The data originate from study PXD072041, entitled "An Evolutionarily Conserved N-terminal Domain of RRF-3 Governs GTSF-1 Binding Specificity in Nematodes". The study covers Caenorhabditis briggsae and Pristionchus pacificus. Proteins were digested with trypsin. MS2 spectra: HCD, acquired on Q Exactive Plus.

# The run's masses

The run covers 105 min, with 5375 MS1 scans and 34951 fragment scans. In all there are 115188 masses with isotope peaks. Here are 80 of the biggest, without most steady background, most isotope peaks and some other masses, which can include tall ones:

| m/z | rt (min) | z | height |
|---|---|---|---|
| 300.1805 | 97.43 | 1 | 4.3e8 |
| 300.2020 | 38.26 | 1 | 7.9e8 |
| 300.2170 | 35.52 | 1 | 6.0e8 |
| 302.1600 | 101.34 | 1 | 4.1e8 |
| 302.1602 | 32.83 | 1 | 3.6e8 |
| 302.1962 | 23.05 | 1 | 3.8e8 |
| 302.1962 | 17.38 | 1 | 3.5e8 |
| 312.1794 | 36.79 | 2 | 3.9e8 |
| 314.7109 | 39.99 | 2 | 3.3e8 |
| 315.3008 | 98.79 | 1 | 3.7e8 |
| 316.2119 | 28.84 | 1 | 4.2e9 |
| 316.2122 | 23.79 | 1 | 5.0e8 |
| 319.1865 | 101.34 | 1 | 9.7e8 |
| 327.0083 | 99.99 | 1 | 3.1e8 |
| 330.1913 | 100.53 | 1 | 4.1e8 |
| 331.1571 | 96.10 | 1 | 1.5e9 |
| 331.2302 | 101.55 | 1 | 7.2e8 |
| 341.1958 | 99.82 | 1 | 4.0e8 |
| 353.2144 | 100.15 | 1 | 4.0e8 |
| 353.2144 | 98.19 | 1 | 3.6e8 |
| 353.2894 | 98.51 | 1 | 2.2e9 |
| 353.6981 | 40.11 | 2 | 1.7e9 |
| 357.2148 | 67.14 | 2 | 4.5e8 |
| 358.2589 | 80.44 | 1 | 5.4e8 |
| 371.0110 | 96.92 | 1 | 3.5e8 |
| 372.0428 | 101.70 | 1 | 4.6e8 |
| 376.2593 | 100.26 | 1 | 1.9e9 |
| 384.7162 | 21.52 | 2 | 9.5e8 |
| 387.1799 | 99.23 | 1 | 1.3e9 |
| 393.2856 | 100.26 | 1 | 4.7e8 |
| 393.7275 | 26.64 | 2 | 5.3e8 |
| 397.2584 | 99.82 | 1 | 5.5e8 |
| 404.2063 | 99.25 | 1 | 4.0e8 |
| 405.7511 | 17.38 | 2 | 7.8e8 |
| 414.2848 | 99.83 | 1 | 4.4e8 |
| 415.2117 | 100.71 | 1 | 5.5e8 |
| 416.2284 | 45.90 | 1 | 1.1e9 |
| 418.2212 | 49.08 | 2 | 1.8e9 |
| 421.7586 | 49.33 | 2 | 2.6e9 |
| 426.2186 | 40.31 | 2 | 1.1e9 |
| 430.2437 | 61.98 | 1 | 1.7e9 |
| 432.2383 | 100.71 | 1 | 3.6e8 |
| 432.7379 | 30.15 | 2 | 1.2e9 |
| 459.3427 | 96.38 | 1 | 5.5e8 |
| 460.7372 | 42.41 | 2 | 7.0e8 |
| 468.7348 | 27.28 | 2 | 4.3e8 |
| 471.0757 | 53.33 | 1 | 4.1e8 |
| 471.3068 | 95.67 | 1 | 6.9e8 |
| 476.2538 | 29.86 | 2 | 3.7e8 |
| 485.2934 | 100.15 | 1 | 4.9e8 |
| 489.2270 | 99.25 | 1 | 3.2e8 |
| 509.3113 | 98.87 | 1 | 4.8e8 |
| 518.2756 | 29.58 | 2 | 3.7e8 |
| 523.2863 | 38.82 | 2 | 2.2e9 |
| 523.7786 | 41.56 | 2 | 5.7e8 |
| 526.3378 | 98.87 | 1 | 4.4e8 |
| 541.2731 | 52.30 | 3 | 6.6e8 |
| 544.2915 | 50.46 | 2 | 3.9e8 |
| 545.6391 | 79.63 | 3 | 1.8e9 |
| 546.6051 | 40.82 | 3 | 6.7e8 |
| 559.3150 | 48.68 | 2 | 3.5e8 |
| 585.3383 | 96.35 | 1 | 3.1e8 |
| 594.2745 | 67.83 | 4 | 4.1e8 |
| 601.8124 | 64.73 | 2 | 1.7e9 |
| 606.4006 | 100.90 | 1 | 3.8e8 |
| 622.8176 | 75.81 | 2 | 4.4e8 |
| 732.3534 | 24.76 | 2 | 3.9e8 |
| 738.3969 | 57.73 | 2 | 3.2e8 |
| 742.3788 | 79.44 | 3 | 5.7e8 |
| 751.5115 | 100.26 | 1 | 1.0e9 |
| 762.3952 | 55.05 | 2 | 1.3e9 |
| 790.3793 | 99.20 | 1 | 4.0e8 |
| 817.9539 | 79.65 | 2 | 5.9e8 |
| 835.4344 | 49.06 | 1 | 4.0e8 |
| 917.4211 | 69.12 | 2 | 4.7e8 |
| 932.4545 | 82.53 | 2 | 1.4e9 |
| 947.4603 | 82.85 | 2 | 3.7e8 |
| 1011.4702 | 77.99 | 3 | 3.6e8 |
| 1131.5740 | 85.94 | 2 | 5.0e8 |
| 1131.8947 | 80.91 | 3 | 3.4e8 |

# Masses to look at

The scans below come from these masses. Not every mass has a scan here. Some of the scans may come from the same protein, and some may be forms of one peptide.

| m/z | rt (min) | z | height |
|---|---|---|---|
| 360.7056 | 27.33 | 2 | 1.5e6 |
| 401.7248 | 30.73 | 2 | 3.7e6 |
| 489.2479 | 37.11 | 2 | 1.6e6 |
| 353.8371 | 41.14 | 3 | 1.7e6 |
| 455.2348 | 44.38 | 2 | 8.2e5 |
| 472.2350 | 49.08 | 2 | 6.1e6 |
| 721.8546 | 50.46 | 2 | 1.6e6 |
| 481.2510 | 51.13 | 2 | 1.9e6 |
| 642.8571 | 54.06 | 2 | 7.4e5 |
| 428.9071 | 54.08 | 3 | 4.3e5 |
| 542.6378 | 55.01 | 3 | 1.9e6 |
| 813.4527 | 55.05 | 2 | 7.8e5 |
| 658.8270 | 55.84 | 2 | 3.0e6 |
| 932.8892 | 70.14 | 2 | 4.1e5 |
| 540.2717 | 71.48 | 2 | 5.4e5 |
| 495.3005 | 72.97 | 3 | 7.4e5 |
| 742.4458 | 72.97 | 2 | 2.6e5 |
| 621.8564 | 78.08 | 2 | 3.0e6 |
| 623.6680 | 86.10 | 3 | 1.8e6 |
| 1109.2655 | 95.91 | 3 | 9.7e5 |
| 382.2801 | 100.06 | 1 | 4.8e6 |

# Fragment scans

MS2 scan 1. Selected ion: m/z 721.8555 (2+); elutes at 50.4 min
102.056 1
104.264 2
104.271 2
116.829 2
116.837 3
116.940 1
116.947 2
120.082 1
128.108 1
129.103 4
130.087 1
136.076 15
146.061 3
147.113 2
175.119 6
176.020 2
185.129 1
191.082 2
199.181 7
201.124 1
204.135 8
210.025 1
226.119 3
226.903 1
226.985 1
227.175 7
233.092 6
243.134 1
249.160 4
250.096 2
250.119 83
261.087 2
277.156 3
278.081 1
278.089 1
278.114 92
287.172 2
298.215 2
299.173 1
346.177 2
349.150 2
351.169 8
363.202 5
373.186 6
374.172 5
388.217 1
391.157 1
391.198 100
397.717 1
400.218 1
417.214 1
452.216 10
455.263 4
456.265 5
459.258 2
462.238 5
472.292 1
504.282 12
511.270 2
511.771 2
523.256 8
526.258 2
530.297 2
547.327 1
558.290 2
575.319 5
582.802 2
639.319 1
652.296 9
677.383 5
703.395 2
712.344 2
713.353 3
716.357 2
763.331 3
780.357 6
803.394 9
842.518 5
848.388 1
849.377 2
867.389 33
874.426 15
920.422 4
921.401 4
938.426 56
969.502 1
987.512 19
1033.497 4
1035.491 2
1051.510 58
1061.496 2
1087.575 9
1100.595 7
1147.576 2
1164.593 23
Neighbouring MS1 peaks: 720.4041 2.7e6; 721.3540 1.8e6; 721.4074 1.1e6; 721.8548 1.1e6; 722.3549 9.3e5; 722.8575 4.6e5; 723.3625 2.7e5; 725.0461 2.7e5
Proposed peptide: NYIIASQEATM(+15.99)GK isolated at M+1
Probability correct: 99%
Fragment ions: 147.113 y1, 204.135 y2, 351.169 y3, 452.216 y4, 523.256 y5, 652.296 y6, 780.357 y7, 867.389 y8, 938.426 y9, 1051.510 y10, 526.258 y10^2, 1164.593 y11, 582.802 y11^2, 278.114 b2, 391.198 b3, 504.282 b4, 575.319 b5, 129.103 y1-H2O, 130.087 y1-NH3, 287.172 y3-CH4SO, 388.217 y4-CH4SO, 459.258 y5-CH4SO, 716.357 y7-CH4SO, 763.331 y7-NH3, 803.394 y8-CH4SO, 849.377 y8-H2O, 874.426 y9-CH4SO, 920.422 y9-H2O, 921.401 y9-NH3, 987.512 y10-CH4SO, 1033.497 y10-H2O, 1100.595 y11-CH4SO, 1147.576 y11-NH3, 261.087 b2-NH3, 373.186 b3-H2O, 374.172 b3-NH3, 558.290 b5-NH3, 250.119 a2, 363.202 a3, 547.327 a5, 712.344 prec-H2O^2, 185.129 internal IA, 199.181 internal II-CO, 227.175 internal II, 249.160 internal YI-CO, 277.156 internal YI, 298.215 internal IIA, 400.218 internal IASQ, 102.056 E immonium, 136.076 Y immonium

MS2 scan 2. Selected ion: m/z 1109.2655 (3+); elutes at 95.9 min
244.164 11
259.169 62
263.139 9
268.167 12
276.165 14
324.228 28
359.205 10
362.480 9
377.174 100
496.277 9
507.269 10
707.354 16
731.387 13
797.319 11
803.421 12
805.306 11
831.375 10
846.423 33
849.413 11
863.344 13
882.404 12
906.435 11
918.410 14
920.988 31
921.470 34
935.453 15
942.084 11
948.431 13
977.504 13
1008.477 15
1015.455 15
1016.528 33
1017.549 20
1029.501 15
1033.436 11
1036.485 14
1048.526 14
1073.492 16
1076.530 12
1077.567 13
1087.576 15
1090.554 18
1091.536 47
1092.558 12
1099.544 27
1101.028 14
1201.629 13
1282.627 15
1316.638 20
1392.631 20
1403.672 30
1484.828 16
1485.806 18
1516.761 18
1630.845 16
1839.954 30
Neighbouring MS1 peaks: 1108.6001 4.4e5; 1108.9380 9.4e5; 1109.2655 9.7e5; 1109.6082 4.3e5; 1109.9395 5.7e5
Proposed peptide: EALAIQAFGQ(+0.98)ALSALPIIISDNAGLDGADLVTR isolated at M+1
Probability correct: 35%
Not ruled out: EALAIQ(+0.98)AFGQALSALPIIISDNAGLDGADLVTR isolated at M+1 (30%); EALAIQAFGQALSALPIIISDNAGLDGADLVTR isolated at M+2 (25%)
Fragment ions, taking the likeliest candidate: 276.165 y2, 846.423 y8, 1016.528 y10, 1087.576 y11, 1201.629 y12, 1316.638 y13, 1403.672 y14, 1516.761 y15, 1839.954 y18, 1485.806 b15, 324.228 internal LPI

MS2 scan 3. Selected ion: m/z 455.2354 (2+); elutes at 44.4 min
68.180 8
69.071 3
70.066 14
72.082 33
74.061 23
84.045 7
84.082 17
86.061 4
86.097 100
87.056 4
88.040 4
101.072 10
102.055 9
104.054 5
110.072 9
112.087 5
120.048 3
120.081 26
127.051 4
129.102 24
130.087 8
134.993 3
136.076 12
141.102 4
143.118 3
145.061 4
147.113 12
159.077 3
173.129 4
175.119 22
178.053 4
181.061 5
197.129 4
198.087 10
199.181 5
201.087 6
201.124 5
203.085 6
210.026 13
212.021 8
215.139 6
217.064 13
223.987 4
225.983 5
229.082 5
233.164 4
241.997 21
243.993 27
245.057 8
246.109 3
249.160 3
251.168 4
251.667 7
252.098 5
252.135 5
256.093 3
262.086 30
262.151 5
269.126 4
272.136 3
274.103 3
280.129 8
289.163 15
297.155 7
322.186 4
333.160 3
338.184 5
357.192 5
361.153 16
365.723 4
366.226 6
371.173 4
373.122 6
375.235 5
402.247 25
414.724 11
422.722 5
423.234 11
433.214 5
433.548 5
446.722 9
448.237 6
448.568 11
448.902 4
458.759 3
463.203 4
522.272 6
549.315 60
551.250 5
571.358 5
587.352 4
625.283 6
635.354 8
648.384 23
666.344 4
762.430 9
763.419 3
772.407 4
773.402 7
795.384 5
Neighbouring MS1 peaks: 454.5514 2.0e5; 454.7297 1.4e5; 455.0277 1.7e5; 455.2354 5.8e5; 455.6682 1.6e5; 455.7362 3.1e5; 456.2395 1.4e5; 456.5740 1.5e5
Proposed peptide: M(+15.99)NVFINR
Probability correct: 99%
Fragment ions: 175.119 y1, 289.163 y2, 402.247 y3, 549.315 y4, 648.384 y5, 762.430 y6, 262.086 b2, 361.153 b3, 272.136 y2-NH3, 198.087 b2-CH4SO, 245.057 b2-NH3, 297.155 b3-CH4SO, 120.048 a1, 333.160 a3, 423.234 prec-CH4SO^2, 446.722 prec-NH3^2, 72.082 V immonium, 86.097 L/I immonium, 87.056 N immonium, 104.054 M immonium, 112.087 R-NH3 immonium, 120.081 F immonium

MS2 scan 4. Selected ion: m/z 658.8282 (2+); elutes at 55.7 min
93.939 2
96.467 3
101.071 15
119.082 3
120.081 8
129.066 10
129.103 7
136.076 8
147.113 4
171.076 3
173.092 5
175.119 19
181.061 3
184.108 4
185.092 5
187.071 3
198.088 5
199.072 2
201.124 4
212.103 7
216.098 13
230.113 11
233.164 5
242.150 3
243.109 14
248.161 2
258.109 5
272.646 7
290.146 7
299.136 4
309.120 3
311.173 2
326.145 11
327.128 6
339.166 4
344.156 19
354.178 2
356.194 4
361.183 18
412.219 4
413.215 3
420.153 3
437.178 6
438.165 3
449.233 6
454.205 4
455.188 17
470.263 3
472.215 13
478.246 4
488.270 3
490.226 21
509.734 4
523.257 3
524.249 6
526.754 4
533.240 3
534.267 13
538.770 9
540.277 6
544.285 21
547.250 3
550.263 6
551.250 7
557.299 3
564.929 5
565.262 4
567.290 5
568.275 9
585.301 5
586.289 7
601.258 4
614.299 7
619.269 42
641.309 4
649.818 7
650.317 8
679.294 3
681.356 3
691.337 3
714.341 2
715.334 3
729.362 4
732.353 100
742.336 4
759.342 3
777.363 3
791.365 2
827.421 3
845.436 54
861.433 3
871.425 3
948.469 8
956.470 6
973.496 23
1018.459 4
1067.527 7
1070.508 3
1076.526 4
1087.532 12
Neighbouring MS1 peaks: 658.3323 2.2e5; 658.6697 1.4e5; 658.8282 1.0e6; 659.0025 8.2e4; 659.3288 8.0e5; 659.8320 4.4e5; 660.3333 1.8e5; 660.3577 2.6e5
Proposed peptide: GATNQILEEADR
Probability correct: 99%
Fragment ions: 175.119 y1, 290.146 y2, 361.183 y3, 490.226 y4, 619.269 y5, 732.353 y6, 845.436 y7, 973.496 y8, 1087.532 y9, 129.066 b2, 230.113 b3, 344.156 b4, 472.215 b5, 585.301 b6, 827.421 b8, 956.470 b9, 601.258 y5-H2O, 714.341 y6-H2O, 478.246 y8-H2O^2, 1070.508 y9-NH3, 586.289 y10-NH3^2, 212.103 b3-H2O, 326.145 b4-H2O, 327.128 b4-NH3, 454.205 b5-H2O, 455.188 b5-NH3, 567.290 b6-H2O, 568.275 b6-NH3, 681.356 b7-NH3, 101.071 a2, 649.818 prec-H2O^2, 650.317 prec-NH3^2, 173.092 internal AT, 187.071 internal AD, 198.088 internal TN-H2O, 216.098 internal TN, 242.150 internal QI, 243.109 internal NQ, 356.194 internal NQI

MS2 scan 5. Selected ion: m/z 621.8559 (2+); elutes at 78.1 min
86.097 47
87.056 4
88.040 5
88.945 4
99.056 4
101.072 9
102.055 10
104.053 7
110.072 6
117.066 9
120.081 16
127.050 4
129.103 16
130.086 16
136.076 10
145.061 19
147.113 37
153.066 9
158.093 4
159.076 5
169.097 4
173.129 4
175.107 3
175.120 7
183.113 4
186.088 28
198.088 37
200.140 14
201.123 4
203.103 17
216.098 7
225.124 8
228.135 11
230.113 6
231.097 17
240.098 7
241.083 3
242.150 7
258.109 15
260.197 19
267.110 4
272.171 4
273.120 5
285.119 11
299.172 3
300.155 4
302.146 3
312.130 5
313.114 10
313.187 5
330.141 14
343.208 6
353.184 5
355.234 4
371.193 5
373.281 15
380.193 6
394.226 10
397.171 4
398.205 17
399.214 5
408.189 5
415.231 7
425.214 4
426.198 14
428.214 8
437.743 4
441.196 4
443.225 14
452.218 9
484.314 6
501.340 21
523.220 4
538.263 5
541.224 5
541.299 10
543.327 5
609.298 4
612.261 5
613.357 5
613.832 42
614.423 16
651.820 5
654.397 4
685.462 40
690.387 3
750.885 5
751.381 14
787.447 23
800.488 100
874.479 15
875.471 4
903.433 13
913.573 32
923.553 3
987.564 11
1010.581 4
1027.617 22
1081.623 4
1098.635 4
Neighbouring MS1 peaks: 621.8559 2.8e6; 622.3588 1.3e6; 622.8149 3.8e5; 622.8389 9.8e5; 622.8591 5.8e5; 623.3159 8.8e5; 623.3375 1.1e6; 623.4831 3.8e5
Proposed peptide: GSANLDAIQIIK
Probability correct: 99%
Fragment ions: 147.113 y1, 260.197 y2, 373.281 y3, 501.340 y4, 614.423 y5, 685.462 y6, 800.488 y7, 913.573 y8, 1027.617 y9, 145.061 b2, 216.098 b3, 330.141 b4, 443.225 b5, 129.103 y1-H2O, 130.086 y1-NH3, 484.314 y4-NH3, 1010.581 y9-NH3, 1081.623 y10-NH3, 127.050 b2-H2O, 198.088 b3-H2O, 312.130 b4-H2O, 313.114 b4-NH3, 425.214 b5-H2O, 426.198 b5-NH3, 541.224 b6-NH3, 612.261 b7-NH3, 117.066 a2, 302.146 a4, 415.231 a5, 158.093 internal AN-CO, 159.076 internal SA, 186.088 internal AN, 200.140 internal NL-CO, 228.135 internal NL, 242.150 internal IQ, 273.120 internal SAN, 299.172 internal ANL, 300.155 internal LDA, 313.187 internal AIQ, 355.234 internal IQI, 428.214 internal DAIQ, 86.097 L/I immonium, 87.056 N immonium, 88.040 D immonium, 101.072 Q immonium
Probable second peptide in the scan: QEISPFSIAPR, 2+, precursor 622.84. Ions: 175.120 y1, 258.109 b2, 272.171 y2, 343.208 y3, 371.193 b3, 543.327 y5, 787.447 y7, 874.479 y8, 987.564 y9

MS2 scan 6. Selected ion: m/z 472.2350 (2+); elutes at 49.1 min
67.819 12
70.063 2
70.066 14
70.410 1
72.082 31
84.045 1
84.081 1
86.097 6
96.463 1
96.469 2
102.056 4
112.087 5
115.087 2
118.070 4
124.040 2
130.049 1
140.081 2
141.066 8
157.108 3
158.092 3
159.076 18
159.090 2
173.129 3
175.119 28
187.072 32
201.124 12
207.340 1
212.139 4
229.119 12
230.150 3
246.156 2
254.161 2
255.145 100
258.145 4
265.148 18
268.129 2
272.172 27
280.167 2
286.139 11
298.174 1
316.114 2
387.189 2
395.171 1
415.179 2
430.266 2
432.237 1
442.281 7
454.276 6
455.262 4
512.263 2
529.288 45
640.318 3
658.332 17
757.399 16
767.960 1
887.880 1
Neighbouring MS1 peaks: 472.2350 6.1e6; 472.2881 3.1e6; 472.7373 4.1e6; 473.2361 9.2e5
Proposed peptide: GEVEPWAR
Probability correct: 99%
Fragment ions: 175.119 y1, 246.156 y2, 432.237 y3, 529.288 y4, 265.148 y4^2, 658.332 y5, 757.399 y6, 187.072 b2, 286.139 b3, 415.179 b4, 157.108 y1-H2O, 158.092 y1-NH3, 512.263 y4-NH3, 640.318 y5-H2O, 268.129 b3-H2O, 159.076 a2, 258.145 a3, 387.189 a4, 201.124 internal EV-CO, 229.119 internal EV, 70.066 P immonium, 72.082 V immonium, 84.045 E-H2O immonium, 102.056 E immonium, 112.087 R-NH3 immonium, 159.090 W immonium

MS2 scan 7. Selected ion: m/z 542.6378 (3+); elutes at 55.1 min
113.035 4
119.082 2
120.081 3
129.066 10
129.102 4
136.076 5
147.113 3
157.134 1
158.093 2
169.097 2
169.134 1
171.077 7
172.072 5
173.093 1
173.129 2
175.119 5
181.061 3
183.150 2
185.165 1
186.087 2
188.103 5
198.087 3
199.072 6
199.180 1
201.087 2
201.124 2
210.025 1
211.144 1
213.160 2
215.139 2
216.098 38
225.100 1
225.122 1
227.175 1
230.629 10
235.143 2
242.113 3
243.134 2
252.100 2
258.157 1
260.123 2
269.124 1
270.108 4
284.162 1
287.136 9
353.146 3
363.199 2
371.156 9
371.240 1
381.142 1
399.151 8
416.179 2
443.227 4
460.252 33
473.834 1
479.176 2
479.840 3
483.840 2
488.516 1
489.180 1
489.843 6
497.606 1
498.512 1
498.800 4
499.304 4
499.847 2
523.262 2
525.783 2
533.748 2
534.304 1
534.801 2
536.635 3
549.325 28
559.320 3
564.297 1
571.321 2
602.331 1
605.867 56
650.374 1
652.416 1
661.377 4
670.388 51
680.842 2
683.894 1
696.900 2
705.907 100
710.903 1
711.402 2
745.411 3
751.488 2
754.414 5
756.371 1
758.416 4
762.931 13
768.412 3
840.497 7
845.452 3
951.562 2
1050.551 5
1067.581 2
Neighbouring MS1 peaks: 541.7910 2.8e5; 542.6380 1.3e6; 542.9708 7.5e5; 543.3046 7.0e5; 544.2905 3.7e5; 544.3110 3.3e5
Proposed peptide: TNAELTRPALVPSTR
Probability correct: 99%
Fragment ions: 175.119 y1, 363.199 y3, 460.252 y4, 230.629 y4^2, 559.320 y5, 840.497 y8, 498.800 y9^2, 549.325 y10^2, 605.867 y11^2, 670.388 y12^2, 705.907 y13^2, 762.931 y14^2, 216.098 b2, 287.136 b3, 416.179 b4, 1067.581 b10, 158.093 y1-NH3, 258.157 y2-H2O, 443.227 y4-NH3, 661.377 y12-H2O^2, 696.900 y13-H2O^2, 754.414 y14-NH3^2, 198.087 b2-H2O, 199.072 b2-NH3, 269.124 b3-H2O, 270.108 b3-NH3, 399.151 b4-NH3, 1050.551 b10-NH3, 525.783 b10-NH3^2, 188.103 a2, 536.635 prec-H2O^3, 169.097 internal PA, 173.093 internal AE-CO, 185.165 internal LV-CO, 186.087 internal NA, 201.087 internal AE, 213.160 internal LV, 215.139 internal LT, 225.122 internal EL-H2O, 243.134 internal EL, 284.162 internal VPS, 371.240 internal LTR, 499.304 y9^2 iso1

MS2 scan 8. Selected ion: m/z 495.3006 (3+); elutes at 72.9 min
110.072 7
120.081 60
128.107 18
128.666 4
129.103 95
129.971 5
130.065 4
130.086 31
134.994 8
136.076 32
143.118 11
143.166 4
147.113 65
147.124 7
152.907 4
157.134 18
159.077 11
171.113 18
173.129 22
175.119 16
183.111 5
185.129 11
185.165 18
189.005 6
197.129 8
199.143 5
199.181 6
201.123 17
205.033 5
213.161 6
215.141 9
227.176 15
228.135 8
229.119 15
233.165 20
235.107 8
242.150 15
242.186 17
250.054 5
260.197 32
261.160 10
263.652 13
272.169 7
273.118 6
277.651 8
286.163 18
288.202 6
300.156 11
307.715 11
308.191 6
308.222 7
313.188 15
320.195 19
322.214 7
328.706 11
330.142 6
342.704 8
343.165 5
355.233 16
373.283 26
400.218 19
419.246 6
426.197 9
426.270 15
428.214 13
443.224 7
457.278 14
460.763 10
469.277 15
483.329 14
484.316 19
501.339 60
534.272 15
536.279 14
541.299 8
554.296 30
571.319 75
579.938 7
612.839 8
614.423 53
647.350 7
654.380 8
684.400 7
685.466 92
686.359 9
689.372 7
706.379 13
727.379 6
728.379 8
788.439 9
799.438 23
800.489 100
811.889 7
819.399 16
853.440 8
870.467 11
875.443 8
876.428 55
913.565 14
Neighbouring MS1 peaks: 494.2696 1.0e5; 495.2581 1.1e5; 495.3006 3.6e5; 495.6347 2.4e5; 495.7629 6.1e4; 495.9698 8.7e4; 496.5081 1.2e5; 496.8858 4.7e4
Relative to scan 5, the neutral mass is about 241.18 Da heavier. The peaks in common include scan 5's y1, y2, y3, y4, y5, y6, y7 and y8. Moved by the same mass: that scan's b3 to 457.278 (b5 here), b4 to 571.319 (b6 here), b5 to 684.400 (b7 here).
Proposed peptide: LKGSANLDAIQIIK
Probability correct: 99%
Fragment ions: 147.113 y1, 260.197 y2, 373.283 y3, 501.339 y4, 614.423 y5, 307.715 y5^2, 685.466 y6, 800.489 y7, 913.565 y8, 242.186 b2, 457.278 b5, 571.319 b6, 286.163 b6^2, 684.400 b7, 342.704 b7^2, 799.438 b8, 400.218 b8^2, 870.467 b9, 129.103 y1-H2O, 130.086 y1-NH3, 483.329 y4-H2O, 484.316 y4-NH3, 554.296 b6-NH3, 277.651 b6-NH3^2, 853.440 b9-NH3, 157.134 internal AI-CO, 159.077 internal SA, 185.129 internal AI, 199.181 internal II-CO, 201.123 internal LD-CO, 227.176 internal II, 229.119 internal LD, 242.150 internal IQ, 273.118 internal SAN, 300.156 internal LDA, 313.188 internal AIQ, 330.142 internal GSAN, 355.233 internal IQI, 426.270 internal AIQI, 428.214 internal DAIQ
Probable second peptide in the scan: LGGDLDMLR, 2+, precursor 495.26. Ions: 171.113 b2, 175.119 y1, 228.135 b3, 288.202 y2, 419.246 y3, 534.272 y4, 647.350 y5, 819.399 y7, 876.428 y8

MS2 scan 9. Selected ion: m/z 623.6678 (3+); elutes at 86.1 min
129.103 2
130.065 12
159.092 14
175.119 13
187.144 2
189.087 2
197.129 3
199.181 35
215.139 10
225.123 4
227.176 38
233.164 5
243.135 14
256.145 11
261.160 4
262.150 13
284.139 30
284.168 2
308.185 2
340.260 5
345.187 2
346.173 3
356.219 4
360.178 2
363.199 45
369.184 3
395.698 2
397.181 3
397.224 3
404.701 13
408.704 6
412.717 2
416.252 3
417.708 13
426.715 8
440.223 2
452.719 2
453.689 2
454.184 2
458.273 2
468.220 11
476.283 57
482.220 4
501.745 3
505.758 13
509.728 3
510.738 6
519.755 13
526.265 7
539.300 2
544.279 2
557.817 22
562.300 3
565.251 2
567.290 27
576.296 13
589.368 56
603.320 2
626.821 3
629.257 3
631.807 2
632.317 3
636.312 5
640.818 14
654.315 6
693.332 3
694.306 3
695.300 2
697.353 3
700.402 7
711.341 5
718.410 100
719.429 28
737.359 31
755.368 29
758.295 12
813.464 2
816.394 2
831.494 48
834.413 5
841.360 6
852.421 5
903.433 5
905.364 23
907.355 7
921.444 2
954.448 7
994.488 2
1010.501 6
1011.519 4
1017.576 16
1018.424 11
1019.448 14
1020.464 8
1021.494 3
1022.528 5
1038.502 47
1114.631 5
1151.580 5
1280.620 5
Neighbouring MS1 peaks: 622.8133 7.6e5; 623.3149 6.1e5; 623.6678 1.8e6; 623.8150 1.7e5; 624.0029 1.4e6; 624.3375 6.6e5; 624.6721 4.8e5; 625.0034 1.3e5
Proposed peptide: TSAHAVSTPWIELLTSR
Probability correct: 99%
Fragment ions: 175.119 y1, 262.150 y2, 363.199 y3, 476.283 y4, 589.368 y5, 718.410 y6, 831.494 y7, 416.252 y7^2, 1017.576 y8, 1114.631 y9, 557.817 y9^2, 189.087 b2, 397.181 b4, 468.220 b5, 567.290 b6, 654.315 b7, 755.368 b8, 852.421 b9, 426.715 b9^2, 1038.502 b10, 519.755 b10^2, 1151.580 b11, 576.296 b11^2, 1280.620 b12, 640.818 b12^2, 697.353 b13^2, 345.187 y3-H2O, 346.173 y3-NH3, 458.273 y4-H2O, 700.402 y6-H2O, 636.312 b7-H2O, 737.359 b8-H2O, 369.184 b8-H2O^2, 834.413 b9-H2O, 417.708 b9-H2O^2, 631.807 b12-H2O^2, 440.223 a5, 1010.501 a10, 187.144 internal LT-CO, 197.129 internal LT-H2O, 199.181 internal LL-CO, 215.139 internal LT, 225.123 internal IE-H2O, 227.176 internal LL, 243.135 internal IE, 256.145 internal PW-CO, 284.139 internal PW, 356.219 internal IEL, 397.224 internal PWI, 526.265 internal PWIE, 159.092 W immonium

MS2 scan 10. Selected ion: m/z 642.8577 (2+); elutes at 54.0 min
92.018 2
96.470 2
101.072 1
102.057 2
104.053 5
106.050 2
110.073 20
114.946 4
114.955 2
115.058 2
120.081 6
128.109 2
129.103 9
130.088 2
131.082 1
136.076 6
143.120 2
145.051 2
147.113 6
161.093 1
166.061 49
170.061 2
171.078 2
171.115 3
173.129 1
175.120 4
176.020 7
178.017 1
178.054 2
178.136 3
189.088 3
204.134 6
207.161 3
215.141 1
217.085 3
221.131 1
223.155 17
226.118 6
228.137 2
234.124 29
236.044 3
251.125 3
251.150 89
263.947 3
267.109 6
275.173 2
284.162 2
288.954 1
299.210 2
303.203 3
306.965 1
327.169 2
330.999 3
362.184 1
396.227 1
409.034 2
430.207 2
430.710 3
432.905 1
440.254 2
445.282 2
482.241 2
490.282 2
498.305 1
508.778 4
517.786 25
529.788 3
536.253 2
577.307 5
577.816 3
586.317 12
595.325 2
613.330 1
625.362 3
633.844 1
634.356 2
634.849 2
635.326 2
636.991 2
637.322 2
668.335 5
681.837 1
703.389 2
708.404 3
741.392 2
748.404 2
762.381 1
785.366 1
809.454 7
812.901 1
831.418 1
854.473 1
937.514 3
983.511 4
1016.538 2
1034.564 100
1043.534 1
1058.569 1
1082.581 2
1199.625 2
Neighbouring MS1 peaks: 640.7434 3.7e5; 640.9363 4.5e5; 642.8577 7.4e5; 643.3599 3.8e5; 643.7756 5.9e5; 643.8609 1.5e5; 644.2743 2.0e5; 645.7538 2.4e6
Proposed peptide: IHPQTIISGYR
Probability correct: 99%
Fragment ions: 175.120 y1, 482.241 y4, 595.325 y5, 708.404 y6, 809.454 y7, 937.514 y8, 1034.564 y9, 517.786 y9^2, 586.317 y10^2, 251.150 b2, 577.307 b5, 396.227 y7-H2O^2, 508.778 y9-H2O^2, 223.155 a2, 633.844 prec-H2O^2, 215.141 internal TI, 226.118 internal PQ, 327.169 internal PQT, 440.254 internal PQTI, 101.072 Q immonium, 110.073 H immonium, 136.076 Y immonium

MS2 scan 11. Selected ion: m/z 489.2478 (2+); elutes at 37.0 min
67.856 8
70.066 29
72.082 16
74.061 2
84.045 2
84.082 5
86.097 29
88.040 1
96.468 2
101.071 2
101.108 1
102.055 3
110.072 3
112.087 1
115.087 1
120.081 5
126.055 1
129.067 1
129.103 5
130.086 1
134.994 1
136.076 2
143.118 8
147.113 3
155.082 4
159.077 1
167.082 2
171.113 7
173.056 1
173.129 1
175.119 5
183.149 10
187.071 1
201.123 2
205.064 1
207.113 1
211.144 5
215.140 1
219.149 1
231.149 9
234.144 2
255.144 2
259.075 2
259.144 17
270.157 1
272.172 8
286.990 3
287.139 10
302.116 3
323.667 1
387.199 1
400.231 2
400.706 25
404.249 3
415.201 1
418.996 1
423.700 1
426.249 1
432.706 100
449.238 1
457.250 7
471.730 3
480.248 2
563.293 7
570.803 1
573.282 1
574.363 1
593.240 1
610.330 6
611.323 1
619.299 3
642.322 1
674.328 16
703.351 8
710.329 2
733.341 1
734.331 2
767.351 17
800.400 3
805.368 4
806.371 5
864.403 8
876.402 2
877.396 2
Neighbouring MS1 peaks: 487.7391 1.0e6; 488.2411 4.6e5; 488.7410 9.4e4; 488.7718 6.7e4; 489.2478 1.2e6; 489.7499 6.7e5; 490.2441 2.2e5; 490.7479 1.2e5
Proposed peptide: LPGM(+15.99)YQPR
Probability correct: 99%
Fragment ions: 175.119 y1, 272.172 y2, 400.231 y3, 563.293 y4, 710.329 y5, 767.351 y6, 864.403 y7, 432.706 y7^2, 211.144 b2, 415.201 b4, 255.144 y2-NH3, 703.351 y6-CH4SO, 800.400 y7-CH4SO, 400.706 y7-CH4SO^2, 642.322 b6-CH4SO, 183.149 a2, 457.250 prec-CH4SO^2, 155.082 internal PG, 205.064 internal GM(+15.99), 302.116 internal PGM(+15.99), 593.240 internal PGM(+15.99)YQ, 70.066 P immonium, 84.045 Q-NH3 immonium, 86.097 L/I immonium, 101.071 Q immonium, 112.087 R-NH3 immonium, 136.076 Y immonium

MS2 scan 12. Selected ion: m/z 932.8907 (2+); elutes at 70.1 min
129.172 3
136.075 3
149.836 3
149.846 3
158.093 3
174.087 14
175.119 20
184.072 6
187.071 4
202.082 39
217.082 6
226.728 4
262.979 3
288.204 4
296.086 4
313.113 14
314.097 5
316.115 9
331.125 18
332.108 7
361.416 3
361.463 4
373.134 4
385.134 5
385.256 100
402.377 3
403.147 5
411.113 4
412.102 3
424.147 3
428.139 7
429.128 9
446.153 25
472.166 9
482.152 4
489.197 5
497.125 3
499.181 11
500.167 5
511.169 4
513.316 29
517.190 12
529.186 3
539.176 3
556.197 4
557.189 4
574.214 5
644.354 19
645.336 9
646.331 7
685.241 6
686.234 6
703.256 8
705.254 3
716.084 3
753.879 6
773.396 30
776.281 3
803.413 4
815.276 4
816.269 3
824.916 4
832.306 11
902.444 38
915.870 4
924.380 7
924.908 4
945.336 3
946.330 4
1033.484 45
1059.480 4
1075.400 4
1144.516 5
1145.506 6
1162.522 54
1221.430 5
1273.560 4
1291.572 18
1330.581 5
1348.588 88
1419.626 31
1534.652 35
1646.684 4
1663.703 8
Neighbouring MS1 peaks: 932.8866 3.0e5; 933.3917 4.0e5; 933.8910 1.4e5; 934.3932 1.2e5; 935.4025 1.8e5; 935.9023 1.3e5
Proposed peptide: NSEDAGEEMEEMQPLR
Probability correct: 99%
Fragment ions: 175.119 y1, 288.204 y2, 385.256 y3, 513.316 y4, 644.354 y5, 773.396 y6, 902.444 y7, 1033.484 y8, 1162.522 y9, 1291.572 y10, 1348.588 y11, 1419.626 y12, 1534.652 y13, 1663.703 y14, 202.082 b2, 331.125 b3, 446.153 b4, 517.190 b5, 574.214 b6, 703.256 b7, 832.306 b8, 1221.430 b11, 158.093 y1-NH3, 1144.516 y9-H2O, 1145.506 y9-NH3, 1273.560 y10-H2O, 1330.581 y11-H2O, 1646.684 y14-NH3, 184.072 b2-H2O, 313.113 b3-H2O, 314.097 b3-NH3, 428.139 b4-H2O, 429.128 b4-NH3, 499.181 b5-H2O, 500.167 b5-NH3, 556.197 b6-H2O, 557.189 b6-NH3, 685.241 b7-H2O, 686.234 b7-NH3, 815.276 b8-NH3, 945.336 b9-H2O, 174.087 a2, 489.197 a5, 924.380 prec-NH3^2, 187.071 internal DA, 217.082 internal SE, 316.115 internal EDA, 332.108 internal SED, 373.134 internal EDAG, 403.147 internal SEDA

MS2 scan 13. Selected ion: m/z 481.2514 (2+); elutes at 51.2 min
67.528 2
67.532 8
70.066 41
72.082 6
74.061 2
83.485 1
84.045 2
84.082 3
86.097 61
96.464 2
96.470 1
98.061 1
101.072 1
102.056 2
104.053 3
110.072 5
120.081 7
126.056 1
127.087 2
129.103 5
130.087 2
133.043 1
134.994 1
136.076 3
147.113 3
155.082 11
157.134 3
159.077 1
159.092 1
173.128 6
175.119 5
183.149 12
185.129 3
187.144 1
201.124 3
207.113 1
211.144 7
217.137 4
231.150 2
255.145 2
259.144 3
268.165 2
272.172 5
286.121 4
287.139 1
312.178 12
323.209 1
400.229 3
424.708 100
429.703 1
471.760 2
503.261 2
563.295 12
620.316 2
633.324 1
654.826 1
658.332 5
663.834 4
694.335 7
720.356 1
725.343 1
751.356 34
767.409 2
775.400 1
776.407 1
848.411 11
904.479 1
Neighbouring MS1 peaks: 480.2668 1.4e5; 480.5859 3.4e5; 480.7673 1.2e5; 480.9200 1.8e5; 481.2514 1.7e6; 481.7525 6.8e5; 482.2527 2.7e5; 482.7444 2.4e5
Compared with scan 11, the neutral mass is about 15.99 Da lighter. The peaks in common include scan 11's b2, y1, y2, y3 and y4. Shifted by that mass, divided by the ion's charge: scan 11's y5 to 694.335, y6 to 751.356, y7 to 848.411, y7^2 to 424.708.
Proposed peptide: LPGMYQPR
Probability correct: 99%
Fragment ions: 175.119 y1, 272.172 y2, 400.229 y3, 563.295 y4, 694.335 y5, 751.356 y6, 848.411 y7, 424.708 y7^2, 211.144 b2, 268.165 b3, 255.145 y2-NH3, 183.149 a2, 127.087 internal PG-CO, 155.082 internal PG, 286.121 internal PGM, 70.066 P immonium, 84.045 Q-NH3 immonium, 86.097 L/I immonium, 101.072 Q immonium, 104.053 M immonium, 136.076 Y immonium

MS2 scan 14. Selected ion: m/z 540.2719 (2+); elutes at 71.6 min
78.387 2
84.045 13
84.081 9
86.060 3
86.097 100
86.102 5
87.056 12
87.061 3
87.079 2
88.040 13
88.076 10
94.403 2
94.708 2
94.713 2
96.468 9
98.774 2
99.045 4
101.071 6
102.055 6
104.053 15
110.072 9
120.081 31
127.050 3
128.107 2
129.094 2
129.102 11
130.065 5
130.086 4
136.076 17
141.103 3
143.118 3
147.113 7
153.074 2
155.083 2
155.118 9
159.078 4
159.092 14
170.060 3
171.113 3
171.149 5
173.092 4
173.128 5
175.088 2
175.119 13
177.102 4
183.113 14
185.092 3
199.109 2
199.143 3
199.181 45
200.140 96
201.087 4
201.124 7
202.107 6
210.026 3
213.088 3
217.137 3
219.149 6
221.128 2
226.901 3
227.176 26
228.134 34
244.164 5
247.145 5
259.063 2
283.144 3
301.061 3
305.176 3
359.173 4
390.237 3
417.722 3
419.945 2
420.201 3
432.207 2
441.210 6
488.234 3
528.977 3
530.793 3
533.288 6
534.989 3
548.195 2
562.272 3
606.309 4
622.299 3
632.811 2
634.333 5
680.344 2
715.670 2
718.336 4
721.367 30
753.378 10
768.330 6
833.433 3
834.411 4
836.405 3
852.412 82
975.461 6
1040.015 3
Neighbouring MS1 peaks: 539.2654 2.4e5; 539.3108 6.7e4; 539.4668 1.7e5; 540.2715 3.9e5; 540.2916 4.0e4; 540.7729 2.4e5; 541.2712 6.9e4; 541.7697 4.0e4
Proposed peptide: NIMSTLNMR
Probability correct: 80%
Not ruled out: something unlisted (20%)
Fragment ions: 175.119 y1, 420.201 y3, 533.288 y4, 634.333 y5, 721.367 y6, 852.412 y7, 228.134 b2, 359.173 b3, 87.056 a1, 200.140 a2, 86.097 L/I immonium, 104.053 M immonium

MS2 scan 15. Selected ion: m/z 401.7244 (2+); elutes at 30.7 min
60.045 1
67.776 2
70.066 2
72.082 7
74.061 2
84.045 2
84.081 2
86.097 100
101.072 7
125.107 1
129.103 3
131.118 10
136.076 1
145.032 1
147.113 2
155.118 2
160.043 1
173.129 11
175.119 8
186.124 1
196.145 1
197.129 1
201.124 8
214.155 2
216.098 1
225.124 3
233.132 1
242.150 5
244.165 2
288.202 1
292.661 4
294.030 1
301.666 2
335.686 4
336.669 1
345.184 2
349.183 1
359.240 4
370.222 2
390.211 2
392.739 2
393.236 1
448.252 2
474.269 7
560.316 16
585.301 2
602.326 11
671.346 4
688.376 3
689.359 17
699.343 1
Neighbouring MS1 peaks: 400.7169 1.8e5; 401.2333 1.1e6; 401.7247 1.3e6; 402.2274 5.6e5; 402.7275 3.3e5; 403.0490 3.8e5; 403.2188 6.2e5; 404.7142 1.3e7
Proposed peptide: LSQDALR
Probability correct: 95%
Fragment ions: 175.119 y1, 288.202 y2, 359.240 y3, 474.269 y4, 602.326 y5, 301.666 y5^2, 689.359 y6, 345.184 y6^2, 201.124 b2, 585.301 y5-NH3, 292.661 y5-H2O^2, 671.346 y6-H2O, 336.669 y6-NH3^2, 173.129 a2, 216.098 internal SQ, 60.045 S immonium, 84.045 Q-NH3 immonium, 86.097 L/I immonium, 101.072 Q immonium

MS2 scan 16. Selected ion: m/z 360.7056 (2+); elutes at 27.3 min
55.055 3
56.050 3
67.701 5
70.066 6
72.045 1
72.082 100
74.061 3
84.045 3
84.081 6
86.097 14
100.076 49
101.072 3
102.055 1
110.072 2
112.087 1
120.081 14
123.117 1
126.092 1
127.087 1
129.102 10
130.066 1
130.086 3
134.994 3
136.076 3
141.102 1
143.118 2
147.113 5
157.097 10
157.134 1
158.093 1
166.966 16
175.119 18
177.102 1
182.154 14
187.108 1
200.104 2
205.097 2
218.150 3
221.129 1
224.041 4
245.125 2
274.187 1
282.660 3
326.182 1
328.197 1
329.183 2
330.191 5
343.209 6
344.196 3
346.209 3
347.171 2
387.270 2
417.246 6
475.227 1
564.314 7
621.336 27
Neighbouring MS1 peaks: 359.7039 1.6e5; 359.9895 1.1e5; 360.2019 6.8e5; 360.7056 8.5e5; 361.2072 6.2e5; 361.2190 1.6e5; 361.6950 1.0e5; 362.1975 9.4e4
Proposed peptide: VGFAQAK
Probability correct: 99%
Fragment ions: 147.113 y1, 218.150 y2, 346.209 y3, 417.246 y4, 564.314 y5, 282.660 y5^2, 621.336 y6, 157.097 b2, 130.086 y1-NH3, 328.197 y3-H2O, 329.183 y3-NH3, 129.102 a2, 177.102 internal GF-CO, 200.104 internal AQ, 205.097 internal GF, 347.171 internal FAQ, 72.082 V immonium, 84.045 Q-NH3 immonium, 84.081 K-NH3 immonium, 101.072 Q immonium, 120.081 F immonium

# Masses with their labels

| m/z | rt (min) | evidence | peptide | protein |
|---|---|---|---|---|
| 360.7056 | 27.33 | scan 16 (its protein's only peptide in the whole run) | VGFAQAK | Asp-4 (A0A2A6B2N6) (rests on one peptide) |
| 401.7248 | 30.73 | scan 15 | LSQDALR | T-complex protein 1 subunit beta (A0A2A6B8V0) |
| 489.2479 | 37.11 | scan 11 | LPGM(+15.99)YQPR | T-complex protein 1 subunit beta (A0A2A6B8V0) |
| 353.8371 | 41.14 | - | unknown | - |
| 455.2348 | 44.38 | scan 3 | M(+15.99)NVFINR | T-complex protein 1 subunit beta (A0A2A6B8V0) |
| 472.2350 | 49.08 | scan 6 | GEVEPWAR | Sialin (A0A2A6CHK6) |
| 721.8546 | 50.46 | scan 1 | NYIIASQEATM(+15.99)GK isolated at M+1 | Sialin (A0A2A6CHK6) |
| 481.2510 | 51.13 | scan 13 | LPGMYQPR | T-complex protein 1 subunit beta (A0A2A6B8V0) |
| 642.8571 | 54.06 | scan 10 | IHPQTIISGYR | T-complex protein 1 subunit beta (A0A2A6B8V0) |
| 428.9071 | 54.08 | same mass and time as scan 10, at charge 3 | IHPQTIISGYR | T-complex protein 1 subunit beta (A0A2A6B8V0) |
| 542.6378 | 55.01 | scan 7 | TNAELTRPALVPSTR | Sialin (A0A2A6CHK6) |
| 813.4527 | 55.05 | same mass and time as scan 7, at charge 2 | TNAELTRPALVPSTR | Sialin (A0A2A6CHK6) |
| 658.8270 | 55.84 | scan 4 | GATNQILEEADR | T-complex protein 1 subunit beta (A0A2A6B8V0) |
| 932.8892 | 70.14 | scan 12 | NSEDAGEEMEEMQPLR | Sialin (A0A2A6CHK6) |
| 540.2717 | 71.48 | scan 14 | NIMSTLNMR (uncertain) | Sialin (A0A2A6CHK6), if the peptide is right |
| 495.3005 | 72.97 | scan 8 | LKGSANLDAIQIIK | T-complex protein 1 subunit beta (A0A2A6B8V0) |
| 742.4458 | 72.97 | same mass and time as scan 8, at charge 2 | LKGSANLDAIQIIK | T-complex protein 1 subunit beta (A0A2A6B8V0) |
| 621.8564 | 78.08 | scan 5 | GSANLDAIQIIK | T-complex protein 1 subunit beta (A0A2A6B8V0) |
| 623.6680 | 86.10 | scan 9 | TSAHAVSTPWIELLTSR | Sialin (A0A2A6CHK6) |
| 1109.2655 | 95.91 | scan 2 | EALAIQAFGQ(+0.98)ALSALPIIISDNAGLDGADLVTR isolated at M+1 (uncertain) | T-complex protein 1 subunit beta (A0A2A6B8V0) |
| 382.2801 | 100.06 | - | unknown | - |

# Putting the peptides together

- Scans 1, 6, 7, 9 and 12: 5 peptides of Sialin (WBGene00276448, A0A2A6CHK6, Pristionchus pacificus). These scans cover residues 33-47, 284-313 and 505-528 of its 538 residues. Scan 14 may belong here too.
- Scans 2, 3, 4, 5, 8, 10, 11, 13 and 15: 8 peptides of T-complex protein 1 subunit beta (WBGene00112286, A0A2A6B8V0, Pristionchus pacificus). These scans cover residues 495-505, 510-516, 561-574, 594-601, 658-664, 748-759 and 803-835 of its 906 residues.